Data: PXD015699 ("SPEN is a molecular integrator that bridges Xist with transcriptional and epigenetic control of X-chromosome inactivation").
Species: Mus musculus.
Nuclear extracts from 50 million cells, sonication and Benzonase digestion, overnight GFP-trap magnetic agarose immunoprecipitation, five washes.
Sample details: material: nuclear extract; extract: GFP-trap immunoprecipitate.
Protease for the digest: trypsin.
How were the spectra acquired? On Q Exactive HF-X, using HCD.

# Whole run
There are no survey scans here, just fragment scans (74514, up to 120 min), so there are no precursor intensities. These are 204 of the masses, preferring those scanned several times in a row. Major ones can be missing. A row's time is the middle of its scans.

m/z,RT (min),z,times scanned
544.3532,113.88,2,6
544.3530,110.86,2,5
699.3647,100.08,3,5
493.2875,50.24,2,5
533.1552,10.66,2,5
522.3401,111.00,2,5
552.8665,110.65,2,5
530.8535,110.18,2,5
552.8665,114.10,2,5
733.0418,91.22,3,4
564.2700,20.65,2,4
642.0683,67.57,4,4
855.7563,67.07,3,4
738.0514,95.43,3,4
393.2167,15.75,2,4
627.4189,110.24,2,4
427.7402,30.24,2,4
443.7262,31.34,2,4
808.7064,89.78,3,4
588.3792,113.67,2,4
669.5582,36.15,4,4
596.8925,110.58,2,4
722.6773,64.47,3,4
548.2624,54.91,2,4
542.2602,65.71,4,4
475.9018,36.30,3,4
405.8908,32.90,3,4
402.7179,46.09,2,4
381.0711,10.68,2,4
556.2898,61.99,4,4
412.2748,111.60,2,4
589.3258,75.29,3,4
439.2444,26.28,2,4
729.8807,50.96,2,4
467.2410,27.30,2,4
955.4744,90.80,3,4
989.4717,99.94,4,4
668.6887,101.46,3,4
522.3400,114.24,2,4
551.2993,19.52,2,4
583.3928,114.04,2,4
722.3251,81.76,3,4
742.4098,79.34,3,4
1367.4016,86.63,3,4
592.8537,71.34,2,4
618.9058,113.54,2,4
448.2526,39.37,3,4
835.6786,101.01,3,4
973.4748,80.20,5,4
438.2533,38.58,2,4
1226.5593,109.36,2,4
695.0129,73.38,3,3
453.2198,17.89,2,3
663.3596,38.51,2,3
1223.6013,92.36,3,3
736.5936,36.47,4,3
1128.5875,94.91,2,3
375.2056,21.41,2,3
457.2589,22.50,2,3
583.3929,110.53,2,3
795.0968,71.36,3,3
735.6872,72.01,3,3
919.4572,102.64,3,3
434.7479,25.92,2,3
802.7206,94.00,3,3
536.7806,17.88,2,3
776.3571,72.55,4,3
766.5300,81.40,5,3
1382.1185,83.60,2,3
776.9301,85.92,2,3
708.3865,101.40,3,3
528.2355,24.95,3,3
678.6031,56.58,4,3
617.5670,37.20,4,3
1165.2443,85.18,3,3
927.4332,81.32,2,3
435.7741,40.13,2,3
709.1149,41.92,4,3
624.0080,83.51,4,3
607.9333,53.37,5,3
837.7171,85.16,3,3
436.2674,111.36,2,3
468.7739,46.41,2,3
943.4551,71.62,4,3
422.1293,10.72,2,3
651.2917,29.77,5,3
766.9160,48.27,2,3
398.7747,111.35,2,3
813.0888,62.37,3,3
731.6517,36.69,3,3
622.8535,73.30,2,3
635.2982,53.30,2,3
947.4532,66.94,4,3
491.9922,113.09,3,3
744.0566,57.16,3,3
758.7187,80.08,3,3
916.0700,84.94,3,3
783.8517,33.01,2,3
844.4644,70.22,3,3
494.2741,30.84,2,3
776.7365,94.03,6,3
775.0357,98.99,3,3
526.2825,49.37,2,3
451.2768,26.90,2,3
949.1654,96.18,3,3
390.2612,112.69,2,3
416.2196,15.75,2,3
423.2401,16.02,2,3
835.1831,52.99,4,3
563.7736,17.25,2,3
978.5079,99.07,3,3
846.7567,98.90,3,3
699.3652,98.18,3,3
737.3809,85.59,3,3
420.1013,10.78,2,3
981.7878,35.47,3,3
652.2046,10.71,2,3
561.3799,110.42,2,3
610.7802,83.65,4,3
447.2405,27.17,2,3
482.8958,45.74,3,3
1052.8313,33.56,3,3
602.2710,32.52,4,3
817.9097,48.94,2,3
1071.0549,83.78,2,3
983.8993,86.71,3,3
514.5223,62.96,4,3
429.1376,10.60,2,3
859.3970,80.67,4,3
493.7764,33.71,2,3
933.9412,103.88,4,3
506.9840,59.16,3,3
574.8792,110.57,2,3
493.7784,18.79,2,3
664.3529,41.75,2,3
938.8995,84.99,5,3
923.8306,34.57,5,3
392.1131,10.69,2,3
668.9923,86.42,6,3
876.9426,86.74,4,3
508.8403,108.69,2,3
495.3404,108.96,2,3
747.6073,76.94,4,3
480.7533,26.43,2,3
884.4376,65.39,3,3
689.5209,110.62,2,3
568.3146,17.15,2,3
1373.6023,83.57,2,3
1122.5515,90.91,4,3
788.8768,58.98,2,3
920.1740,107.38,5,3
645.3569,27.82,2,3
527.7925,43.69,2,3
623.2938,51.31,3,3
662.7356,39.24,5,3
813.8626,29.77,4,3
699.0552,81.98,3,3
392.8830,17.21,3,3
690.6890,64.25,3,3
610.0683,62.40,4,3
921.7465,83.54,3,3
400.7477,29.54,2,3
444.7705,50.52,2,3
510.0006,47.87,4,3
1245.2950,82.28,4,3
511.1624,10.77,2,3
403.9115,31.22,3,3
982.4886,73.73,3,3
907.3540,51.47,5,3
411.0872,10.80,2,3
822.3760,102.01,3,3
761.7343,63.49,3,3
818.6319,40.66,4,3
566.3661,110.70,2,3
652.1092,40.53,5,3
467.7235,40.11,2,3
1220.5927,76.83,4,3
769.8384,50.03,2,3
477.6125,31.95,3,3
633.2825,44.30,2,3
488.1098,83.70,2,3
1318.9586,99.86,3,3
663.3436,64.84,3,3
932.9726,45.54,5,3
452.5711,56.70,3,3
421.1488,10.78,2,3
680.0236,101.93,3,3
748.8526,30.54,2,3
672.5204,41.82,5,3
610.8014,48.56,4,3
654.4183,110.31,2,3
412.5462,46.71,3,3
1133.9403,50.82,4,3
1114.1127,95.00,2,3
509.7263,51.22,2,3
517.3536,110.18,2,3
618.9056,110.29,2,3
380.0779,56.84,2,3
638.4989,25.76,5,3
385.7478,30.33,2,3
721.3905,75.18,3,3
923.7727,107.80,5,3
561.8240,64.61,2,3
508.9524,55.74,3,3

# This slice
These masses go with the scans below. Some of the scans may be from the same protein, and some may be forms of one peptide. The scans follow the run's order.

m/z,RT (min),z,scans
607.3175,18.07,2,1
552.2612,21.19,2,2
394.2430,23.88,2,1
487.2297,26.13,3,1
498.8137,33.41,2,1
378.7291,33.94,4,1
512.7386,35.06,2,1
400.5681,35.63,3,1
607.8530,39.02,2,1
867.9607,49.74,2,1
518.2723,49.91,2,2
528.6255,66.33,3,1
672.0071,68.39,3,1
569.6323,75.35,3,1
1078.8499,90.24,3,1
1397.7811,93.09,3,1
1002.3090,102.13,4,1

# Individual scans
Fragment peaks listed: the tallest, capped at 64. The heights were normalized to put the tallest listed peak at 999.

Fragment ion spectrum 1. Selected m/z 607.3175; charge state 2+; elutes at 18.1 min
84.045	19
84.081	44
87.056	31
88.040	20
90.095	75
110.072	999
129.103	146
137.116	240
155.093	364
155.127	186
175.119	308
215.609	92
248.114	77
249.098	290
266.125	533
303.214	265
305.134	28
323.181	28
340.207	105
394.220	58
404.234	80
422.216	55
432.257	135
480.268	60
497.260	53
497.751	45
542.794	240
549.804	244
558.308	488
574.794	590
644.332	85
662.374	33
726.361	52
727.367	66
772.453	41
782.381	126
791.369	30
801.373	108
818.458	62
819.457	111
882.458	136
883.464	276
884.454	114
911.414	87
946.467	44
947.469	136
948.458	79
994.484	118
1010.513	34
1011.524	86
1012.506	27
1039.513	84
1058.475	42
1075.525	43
Fragment matches: 175.119 y(1), 303.214 y(2), 432.257 y(3), 644.332 y(5), 549.804 y(9)^2, 782.381 b(7), 911.414 b(8), 1039.513 b(9), 88.040 a(1), 1011.524 a(9), 84.045 immonium E-18, 84.081 immonium K-17, 87.056 immonium N
Likeliest peptide: DRNLAPDEKR
P(correct): 0.99
Source protein: Luc7-like protein 3 (Luc7l3, Q5SUF2)

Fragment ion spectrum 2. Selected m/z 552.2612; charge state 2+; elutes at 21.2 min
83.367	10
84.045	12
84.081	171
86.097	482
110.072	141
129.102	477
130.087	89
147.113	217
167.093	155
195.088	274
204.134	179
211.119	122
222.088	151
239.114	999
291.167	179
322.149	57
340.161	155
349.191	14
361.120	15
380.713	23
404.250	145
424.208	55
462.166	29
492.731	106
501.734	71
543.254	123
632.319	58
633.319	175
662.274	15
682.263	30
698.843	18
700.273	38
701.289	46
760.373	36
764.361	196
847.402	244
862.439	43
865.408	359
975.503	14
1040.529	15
Fragment matches: 147.113 y(1), 204.134 y(2), 291.167 y(3), 404.250 y(4), 633.319 y(7), 764.361 y(8), 865.408 y(9), 501.734 y(10)^2, 239.114 b(2), 340.161 b(3), 700.273 b(7), 129.102 y(1)-18, 130.087 y(1)-17, 847.402 y(9)-18, 492.731 y(10)-18^2, 322.149 b(3)-18, 682.263 b(7)-18, 211.119 a(2), 543.254 precursor-18^2, 361.120 int MGGD, 84.081 immonium K-17, 86.097 immonium L/I, 110.072 immonium H
Likeliest peptide: THTMGGDLSGK
P(correct): 0.99
Source protein: Kinesin-like protein KIF2C (Kif2c, Q922S8)

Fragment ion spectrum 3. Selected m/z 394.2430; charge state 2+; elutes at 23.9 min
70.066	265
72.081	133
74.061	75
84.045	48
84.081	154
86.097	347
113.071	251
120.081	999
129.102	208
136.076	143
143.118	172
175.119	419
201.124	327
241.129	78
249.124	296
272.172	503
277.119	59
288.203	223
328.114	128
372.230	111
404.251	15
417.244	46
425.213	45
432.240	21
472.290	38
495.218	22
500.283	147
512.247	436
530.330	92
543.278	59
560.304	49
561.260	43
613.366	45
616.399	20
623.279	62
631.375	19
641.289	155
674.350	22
Fragment matches: 175.119 y(1), 288.203 y(2), 201.124 b(2), 500.283 b(5), 613.366 b(6), 472.290 a(5), 84.081 immonium K-17, 86.097 immonium L/I
Likeliest peptide: SLGKNLR
P(correct): 0.95
Source protein: DENN domain-containing protein 5B (Dennd5b, A2RSQ0)

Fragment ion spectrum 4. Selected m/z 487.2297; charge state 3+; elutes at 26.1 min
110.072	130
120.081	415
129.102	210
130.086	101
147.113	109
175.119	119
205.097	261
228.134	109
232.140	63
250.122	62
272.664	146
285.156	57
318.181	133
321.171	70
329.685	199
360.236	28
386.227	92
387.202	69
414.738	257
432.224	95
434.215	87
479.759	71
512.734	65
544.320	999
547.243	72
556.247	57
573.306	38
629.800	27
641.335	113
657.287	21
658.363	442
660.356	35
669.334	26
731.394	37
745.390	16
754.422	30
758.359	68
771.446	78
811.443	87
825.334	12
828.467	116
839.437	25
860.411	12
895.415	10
Fragment matches: 147.113 y(1), 250.122 y(2), 629.800 y(10)^2, 758.359 b(6), 895.415 b(7), 512.734 b(8)^2, 556.247 b(9)^2, 657.287 b(11)^2, 129.102 y(1)-18, 130.086 y(1)-17, 547.243 b(9)-18^2, 110.072 immonium H
Likeliest peptide: SNVRWDHESVCK
P(correct): 0.90
Source protein: Luc7-like protein 3 (Luc7l3, Q5SUF2)

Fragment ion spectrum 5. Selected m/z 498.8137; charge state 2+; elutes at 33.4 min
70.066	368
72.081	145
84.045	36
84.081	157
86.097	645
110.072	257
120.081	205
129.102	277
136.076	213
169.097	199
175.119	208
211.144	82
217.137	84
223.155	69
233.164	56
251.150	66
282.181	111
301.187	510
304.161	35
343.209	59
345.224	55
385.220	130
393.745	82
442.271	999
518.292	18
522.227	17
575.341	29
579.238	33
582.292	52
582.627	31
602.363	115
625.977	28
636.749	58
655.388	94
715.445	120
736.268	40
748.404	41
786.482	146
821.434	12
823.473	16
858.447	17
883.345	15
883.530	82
Fragment matches: 175.119 y(1), 345.224 y(3), 602.363 y(5), 715.445 y(6), 786.482 y(7), 393.745 y(7)^2, 883.530 y(8), 442.271 y(8)^2, 211.144 b(2), 282.181 b(3), 169.097 int PA, 70.066 immonium P, 84.045 immonium E-18, 84.081 immonium K-17, 86.097 immonium L/I
Likeliest peptide: IPALKEGLR
P(correct): 0.99
Source protein: Kinesin-like protein KIF2C (Kif2c, Q922S8)

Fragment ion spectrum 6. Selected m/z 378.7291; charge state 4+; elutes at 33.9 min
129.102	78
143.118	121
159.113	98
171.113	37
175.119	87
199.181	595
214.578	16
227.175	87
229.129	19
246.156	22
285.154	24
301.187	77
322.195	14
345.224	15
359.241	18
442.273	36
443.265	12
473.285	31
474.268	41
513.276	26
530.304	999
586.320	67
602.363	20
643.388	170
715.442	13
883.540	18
Relative to scan 5, this peptide measures about 515.27 Da heavier. The peaks in common include scan 5's y(1), y(3), y(5), y(6), y(8) and y(8)^2.
Fragment matches: 175.119 y(1), 345.224 y(3), 474.268 y(4), 602.363 y(5), 715.442 y(6), 883.540 y(8), 442.273 y(8)^2, 159.113 a(2)
Likeliest peptide: SVNSKIPALKEGLR
P(correct): 0.90
Source protein: Kinesin-like protein KIF2C (Kif2c, Q922S8)

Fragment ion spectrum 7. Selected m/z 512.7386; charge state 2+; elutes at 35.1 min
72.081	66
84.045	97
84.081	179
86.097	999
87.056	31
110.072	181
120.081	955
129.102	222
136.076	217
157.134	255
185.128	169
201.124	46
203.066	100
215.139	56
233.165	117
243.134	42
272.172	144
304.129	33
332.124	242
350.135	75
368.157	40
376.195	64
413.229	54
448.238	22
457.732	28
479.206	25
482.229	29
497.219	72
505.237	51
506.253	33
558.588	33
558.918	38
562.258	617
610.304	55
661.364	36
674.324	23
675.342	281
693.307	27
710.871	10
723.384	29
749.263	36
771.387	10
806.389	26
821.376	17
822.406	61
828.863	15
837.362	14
Fragment matches: 376.195 y(3), 505.237 y(4), 562.258 y(5), 675.342 y(6), 822.406 y(7), 203.066 b(2), 350.135 b(3), 332.124 b(3)-18, 84.045 immonium E-18, 86.097 immonium L/I, 87.056 immonium N, 120.081 immonium F
Likeliest peptide: DSFIGENSR
P(correct): 0.99
Source protein: Kinesin-like protein KIF2C (Kif2c, Q922S8) (or a close relative)

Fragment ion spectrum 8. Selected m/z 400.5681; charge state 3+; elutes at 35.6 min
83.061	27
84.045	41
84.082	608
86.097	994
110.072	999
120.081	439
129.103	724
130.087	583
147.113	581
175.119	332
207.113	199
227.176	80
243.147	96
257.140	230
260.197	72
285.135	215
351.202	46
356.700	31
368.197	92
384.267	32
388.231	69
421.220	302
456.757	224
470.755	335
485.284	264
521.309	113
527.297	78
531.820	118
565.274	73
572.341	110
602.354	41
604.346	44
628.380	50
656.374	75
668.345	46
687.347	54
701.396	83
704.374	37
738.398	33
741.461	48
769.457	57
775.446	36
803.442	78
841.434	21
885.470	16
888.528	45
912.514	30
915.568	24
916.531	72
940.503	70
Fragment matches: 147.113 y(1), 260.197 y(2), 915.568 y(8), 531.820 y(9)^2, 285.135 b(2), 356.700 b(6)^2, 841.434 b(7), 421.220 b(7)^2, 940.503 b(8), 470.755 b(8)^2, 527.297 b(9)^2, 129.103 y(1)-18, 130.087 y(1)-17, 257.140 a(2), 84.045 immonium E-18, 84.082 immonium K-17, 86.097 immonium L/I, 110.072 immonium H, 120.081 immonium F
Likeliest peptide: HFSALREVIK
P(correct): 0.99
Source protein: Kinesin-like protein KIF2C (Kif2c, Q922S8)

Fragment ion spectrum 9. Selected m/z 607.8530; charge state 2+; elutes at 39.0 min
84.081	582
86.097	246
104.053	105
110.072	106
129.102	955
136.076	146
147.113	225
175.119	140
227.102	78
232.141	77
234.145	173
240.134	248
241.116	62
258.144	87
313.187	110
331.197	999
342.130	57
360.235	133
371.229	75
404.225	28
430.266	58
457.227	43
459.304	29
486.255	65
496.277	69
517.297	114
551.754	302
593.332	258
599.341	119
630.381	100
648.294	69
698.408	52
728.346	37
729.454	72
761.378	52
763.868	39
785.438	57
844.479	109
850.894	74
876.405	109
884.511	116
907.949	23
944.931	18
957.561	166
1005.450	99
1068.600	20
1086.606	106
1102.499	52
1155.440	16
Fragment matches: 147.113 y(1), 234.145 y(2), 331.197 y(3), 430.266 y(4), 517.297 y(5), 630.381 y(6), 729.454 y(7), 844.479 y(8), 957.561 y(9), 1086.606 y(10), 258.144 b(2), 371.229 b(3), 486.255 b(4), 698.408 b(6), 785.438 b(7), 884.511 b(8), 1068.600 b(10), 129.102 y(1)-18, 313.187 y(3)-18, 240.134 b(2)-18, 241.116 b(2)-17, 599.341 precursor-17^2, 457.227 int EIDV, 84.081 immonium K-17, 86.097 immonium L/I
Likeliest peptide: KEIDVISVPSK
P(correct): 0.99
Source protein: Kinesin-like protein KIF2C (Kif2c, Q922S8)

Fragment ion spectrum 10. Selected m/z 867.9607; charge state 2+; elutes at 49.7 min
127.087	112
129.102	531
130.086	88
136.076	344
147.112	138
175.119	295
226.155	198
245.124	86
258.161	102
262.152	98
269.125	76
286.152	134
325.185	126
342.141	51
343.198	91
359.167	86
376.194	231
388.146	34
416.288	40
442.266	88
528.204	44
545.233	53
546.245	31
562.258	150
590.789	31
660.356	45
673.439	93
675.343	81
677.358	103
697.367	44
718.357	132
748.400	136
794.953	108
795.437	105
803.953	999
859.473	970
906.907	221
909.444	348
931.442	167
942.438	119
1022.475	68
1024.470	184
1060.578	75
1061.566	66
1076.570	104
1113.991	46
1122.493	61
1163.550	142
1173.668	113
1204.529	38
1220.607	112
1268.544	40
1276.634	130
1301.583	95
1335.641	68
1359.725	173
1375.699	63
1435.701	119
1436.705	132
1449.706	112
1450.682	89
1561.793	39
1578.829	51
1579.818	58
Against scan 7, this peptide measures about 710.44 Da heavier. The peaks in common include scan 7's y(3), y(5) and y(6). Shifted by that mass: scan 7's b(3) to 1060.578 (b(9) here).
Fragment matches: 175.119 y(1), 262.152 y(2), 376.194 y(3), 562.258 y(5), 675.343 y(6), 909.444 y(8), 1024.470 y(9), 590.789 y(10)^2, 343.198 b(3), 442.266 b(4), 1060.578 b(9), 1173.668 b(10), 1359.725 b(12), 245.124 y(2)-17, 359.167 y(3)-17, 545.233 y(5)-17, 1163.550 y(10)-17, 1276.634 y(11)-17, 1375.699 y(12)-17, 325.185 b(3)-18, 388.146 int GENS
Likeliest peptide: LTQVLRDSFIGENSR
P(correct): 0.99
Source protein: Kinesin-like protein KIF2C (Kif2c, Q922S8) (or a close relative)

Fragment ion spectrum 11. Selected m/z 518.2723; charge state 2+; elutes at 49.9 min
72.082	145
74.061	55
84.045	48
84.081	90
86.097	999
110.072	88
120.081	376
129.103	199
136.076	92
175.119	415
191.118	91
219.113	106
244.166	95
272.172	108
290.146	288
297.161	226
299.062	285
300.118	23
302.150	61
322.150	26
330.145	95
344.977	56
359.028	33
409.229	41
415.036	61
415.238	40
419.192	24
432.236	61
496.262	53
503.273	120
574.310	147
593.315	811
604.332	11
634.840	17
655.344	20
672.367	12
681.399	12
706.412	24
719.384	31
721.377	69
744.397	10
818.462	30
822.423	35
Fragment matches: 175.119 y(1), 272.172 y(2), 409.229 y(3), 496.262 y(4), 593.315 y(5), 297.161 y(5)^2, 330.145 b(3), 84.045 a(1), 302.150 a(3), 191.118 int FA-28, 219.113 int FA, 322.150 int PSH, 86.097 immonium L/I, 110.072 immonium H, 120.081 immonium F
Likeliest peptide: [Gln->pyro-Glu]-QFAIPSHPR
P(correct): 0.99
Source protein: Kinesin-like protein KIF2C (Kif2c, Q922S8)

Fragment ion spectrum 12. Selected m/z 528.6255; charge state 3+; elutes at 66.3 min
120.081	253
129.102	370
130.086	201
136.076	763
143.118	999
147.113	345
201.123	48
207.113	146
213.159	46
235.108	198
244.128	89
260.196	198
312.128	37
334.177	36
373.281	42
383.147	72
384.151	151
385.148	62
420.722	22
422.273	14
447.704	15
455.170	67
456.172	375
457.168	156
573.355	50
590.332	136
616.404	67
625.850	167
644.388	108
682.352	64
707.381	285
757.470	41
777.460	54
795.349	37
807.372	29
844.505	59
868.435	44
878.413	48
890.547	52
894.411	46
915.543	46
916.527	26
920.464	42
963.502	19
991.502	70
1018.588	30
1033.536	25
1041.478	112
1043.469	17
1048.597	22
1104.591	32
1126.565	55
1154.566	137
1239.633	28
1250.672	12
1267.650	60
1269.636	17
Fragment matches: 147.113 y(1), 260.196 y(2), 373.281 y(3), 890.547 y(7), 590.332 y(10)^2, 625.850 y(11)^2, 707.381 y(12)^2, 334.177 b(3), 129.102 y(1)-18, 130.086 y(1)-17, 143.118 a(2), 207.113 int YA-28, 235.108 int YA, 120.081 immonium F, 136.076 immonium Y
Likeliest peptide: GIYAMASRDVFLLK
P(correct): 0.99
Source protein: Kinesin-like protein KIF2C (Kif2c, Q922S8)

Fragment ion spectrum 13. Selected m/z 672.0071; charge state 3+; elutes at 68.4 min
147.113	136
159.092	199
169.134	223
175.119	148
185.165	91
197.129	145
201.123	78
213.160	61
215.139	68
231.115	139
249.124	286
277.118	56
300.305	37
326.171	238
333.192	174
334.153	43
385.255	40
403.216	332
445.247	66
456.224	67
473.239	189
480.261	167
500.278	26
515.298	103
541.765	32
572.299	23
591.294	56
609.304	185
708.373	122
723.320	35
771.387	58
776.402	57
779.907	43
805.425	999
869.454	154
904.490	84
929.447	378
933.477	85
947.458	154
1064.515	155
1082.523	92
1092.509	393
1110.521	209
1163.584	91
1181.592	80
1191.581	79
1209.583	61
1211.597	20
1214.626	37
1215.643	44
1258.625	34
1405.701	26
Fragment matches: 147.113 y(1), 333.192 y(2), 480.261 y(3), 609.304 y(4), 708.373 y(5), 805.425 y(6), 403.216 y(6)^2, 904.490 y(7), 869.454 y(15)^2, 277.118 b(2), 947.458 b(9), 1110.521 b(10), 1209.583 b(11), 1405.701 b(13), 591.294 y(4)-18, 929.447 b(9)-18, 1092.509 b(10)-18, 1191.581 b(11)-18, 249.124 a(2), 1082.523 a(10), 1181.592 a(11), 169.134 int VP-28, 197.129 int VP, 326.171 int PVE, 334.153 int FW, 473.239 int PVEF, 159.092 immonium W
Likeliest peptide: EFTSRPATGYVPVEFWK
P(correct): 0.99
Source protein: Protein CBFA2T2 (Cbfa2t2, O70374)

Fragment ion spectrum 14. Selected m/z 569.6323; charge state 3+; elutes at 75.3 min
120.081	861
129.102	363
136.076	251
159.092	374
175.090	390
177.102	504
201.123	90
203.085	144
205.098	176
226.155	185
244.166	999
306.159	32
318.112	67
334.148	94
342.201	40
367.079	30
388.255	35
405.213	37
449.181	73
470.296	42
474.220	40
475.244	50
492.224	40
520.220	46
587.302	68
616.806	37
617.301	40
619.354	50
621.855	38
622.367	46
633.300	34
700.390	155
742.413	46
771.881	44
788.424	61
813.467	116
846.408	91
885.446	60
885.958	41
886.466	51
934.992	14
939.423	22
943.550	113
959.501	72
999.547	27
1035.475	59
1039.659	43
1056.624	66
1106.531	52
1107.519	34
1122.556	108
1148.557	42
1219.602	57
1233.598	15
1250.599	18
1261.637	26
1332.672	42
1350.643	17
Fragment matches: 244.166 y(2), 943.550 y(8), 1056.624 y(9), 621.855 y(10)^2, 788.424 y(13)^2, 203.085 b(2), 318.112 b(3), 1350.643 b(11), 129.102 y(1)-18, 226.155 y(2)-18, 771.881 b(13)-18^2, 175.090 a(2), 342.201 int DLI, 449.181 int DFW, 470.296 int KDLI, 474.220 int TEKD, 520.220 int ADFW, 120.081 immonium F, 159.092 immonium W
Likeliest peptide: MADFWLTEKDLIPK
P(correct): 0.99
Source protein: Large ribosomal subunit protein bL17m (Mrpl17, Q9D8P4)

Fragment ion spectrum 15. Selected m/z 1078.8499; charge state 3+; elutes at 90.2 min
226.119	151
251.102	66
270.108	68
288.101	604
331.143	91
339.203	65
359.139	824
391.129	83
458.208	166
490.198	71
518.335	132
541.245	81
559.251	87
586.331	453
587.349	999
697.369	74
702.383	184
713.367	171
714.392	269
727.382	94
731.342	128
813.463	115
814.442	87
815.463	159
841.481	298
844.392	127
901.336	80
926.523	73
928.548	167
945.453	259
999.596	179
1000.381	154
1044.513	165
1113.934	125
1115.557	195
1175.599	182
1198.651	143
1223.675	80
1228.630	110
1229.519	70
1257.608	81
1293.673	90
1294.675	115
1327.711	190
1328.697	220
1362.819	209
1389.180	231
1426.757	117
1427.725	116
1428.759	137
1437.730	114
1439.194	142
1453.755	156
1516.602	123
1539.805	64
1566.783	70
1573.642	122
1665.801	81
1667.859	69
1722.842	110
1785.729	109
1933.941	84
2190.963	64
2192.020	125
Fragment matches: 587.349 y(5), 702.383 y(6), 815.463 y(7), 928.548 y(8), 999.596 y(9), 1933.941 y(16), 1389.180 y(23)^2, 288.101 b(2), 359.139 b(3), 458.208 b(4), 559.251 b(5), 713.367 y(12)-18^2, 541.245 b(5)-18, 331.143 a(3)
Likeliest peptide: [Acetyl]-MNAVTYEDVHVNFTQEEWALLDPSQKK
P(correct): 0.90
Source protein: Zinc finger protein 935 (Gm49359, Q14DI0)

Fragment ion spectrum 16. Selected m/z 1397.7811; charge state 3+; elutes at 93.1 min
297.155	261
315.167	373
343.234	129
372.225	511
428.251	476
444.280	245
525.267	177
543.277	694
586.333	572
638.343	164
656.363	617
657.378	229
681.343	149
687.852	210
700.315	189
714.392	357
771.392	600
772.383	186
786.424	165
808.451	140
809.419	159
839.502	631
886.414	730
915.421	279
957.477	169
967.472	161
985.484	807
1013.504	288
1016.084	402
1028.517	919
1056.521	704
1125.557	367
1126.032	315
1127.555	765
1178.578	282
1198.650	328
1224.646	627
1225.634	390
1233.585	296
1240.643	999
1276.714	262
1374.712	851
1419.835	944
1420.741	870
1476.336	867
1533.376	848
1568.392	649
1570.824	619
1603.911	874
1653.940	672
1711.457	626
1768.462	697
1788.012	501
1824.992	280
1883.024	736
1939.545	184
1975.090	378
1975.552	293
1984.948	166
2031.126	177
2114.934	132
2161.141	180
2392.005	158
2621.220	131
Fragment matches: 343.234 y(3), 444.280 y(4), 786.424 y(7), 2031.126 y(18), 1016.084 y(18)^2, 1476.336 y(26)^2, 1568.392 y(28)^2, 1603.911 y(29)^2, 1768.462 y(32)^2, 315.167 b(3), 428.251 b(4), 543.277 b(5), 656.363 b(6), 771.392 b(7), 886.414 b(8), 985.484 b(9), 1056.521 b(10), 1127.555 b(11), 1240.643 b(12), 2161.141 b(20), 1824.992 b(33)^2, 297.155 b(3)-18, 525.267 b(5)-18, 638.343 b(6)-18, 967.472 b(9)-18
Likeliest peptide: GKEIDIDDVAAINPELLQLLPLRPKDSLPLQENVTVPK
P(correct): 0.90
Source protein: Kinesin-like protein KIF2C (Kif2c, Q922S8)

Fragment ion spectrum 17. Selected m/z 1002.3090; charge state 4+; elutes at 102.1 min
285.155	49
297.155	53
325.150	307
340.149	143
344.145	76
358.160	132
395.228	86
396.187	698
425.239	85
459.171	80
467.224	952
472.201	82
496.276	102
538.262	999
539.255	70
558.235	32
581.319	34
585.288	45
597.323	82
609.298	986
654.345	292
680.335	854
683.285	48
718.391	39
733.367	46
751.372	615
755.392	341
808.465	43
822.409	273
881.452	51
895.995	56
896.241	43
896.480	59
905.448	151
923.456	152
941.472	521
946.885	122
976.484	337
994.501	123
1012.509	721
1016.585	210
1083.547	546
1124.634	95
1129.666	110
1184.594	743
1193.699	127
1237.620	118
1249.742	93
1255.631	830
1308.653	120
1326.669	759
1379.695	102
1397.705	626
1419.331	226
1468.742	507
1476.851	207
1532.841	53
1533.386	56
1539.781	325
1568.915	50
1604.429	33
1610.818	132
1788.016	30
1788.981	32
Fragment matches: 1124.634 y(10), 1249.742 y(22)^2, 1419.331 y(25)^2, 358.160 b(3), 896.480 y(8)-18, 340.149 b(3)-18, 683.285 b(6)-18
Likeliest peptide: EIDIDDVAAINPELLQLLPLRPKDSLPLQENVTVPK
P(correct): 0.60
Source protein: Kinesin-like protein KIF2C (Kif2c, Q922S8), if the peptide is right

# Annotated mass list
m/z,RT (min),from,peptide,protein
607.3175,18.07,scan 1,DRNLAPDEKR,Luc7l3
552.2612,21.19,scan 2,THTMGGDLSGK,Kif2c
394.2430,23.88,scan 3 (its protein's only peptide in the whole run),SLGKNLR,Dennd5b (rests on one peptide)
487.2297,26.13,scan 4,SNVRWDHESVCK,Luc7l3
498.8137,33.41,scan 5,IPALKEGLR,Kif2c
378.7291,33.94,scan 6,SVNSKIPALKEGLR,Kif2c
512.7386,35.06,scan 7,DSFIGENSR,Kif2c (or a close relative)
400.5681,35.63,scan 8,HFSALREVIK,Kif2c
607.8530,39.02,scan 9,KEIDVISVPSK,Kif2c
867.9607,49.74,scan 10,LTQVLRDSFIGENSR,Kif2c (or a close relative)
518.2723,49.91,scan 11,[Gln->pyro-Glu]-QFAIPSHPR,Kif2c
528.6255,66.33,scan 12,GIYAMASRDVFLLK,Kif2c
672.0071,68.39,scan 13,EFTSRPATGYVPVEFWK,Cbfa2t2
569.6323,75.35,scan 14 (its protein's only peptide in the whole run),MADFWLTEKDLIPK,Mrpl17 (rests on one peptide)
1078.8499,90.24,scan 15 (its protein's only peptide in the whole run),[Acetyl]-MNAVTYEDVHVNFTQEEWALLDPSQKK,Zinc finger protein 935 (Q14DI0) (rests on one peptide)
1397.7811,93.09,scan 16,GKEIDIDDVAAINPELLQLLPLRPKDSLPLQENVTVPK,Kif2c
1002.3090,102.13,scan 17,EIDIDDVAAINPELLQLLPLRPKDSLPLQENVTVPK (uncertain),"Kif2c, if the peptide is right"

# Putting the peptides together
- Scans 1 and 4: 2 peptides of Luc7-like protein 3 (Luc7l3, Q5SUF2). These scans cover residues 15-36 of its 432 residues.
- Scans 2, 5, 6, 7, 8, 9, 10, 11, 12 and 16: 10 peptides of Kinesin-like protein KIF2C (Kif2c, Q922S8). These scans cover residues 50-87, 92-105, 139-147, 272-282, 351-361, 368-381, 540-554 and 689-698 of its 721 residues. 2 of the peptides could also come from a close relative. Scan 17 may belong here too.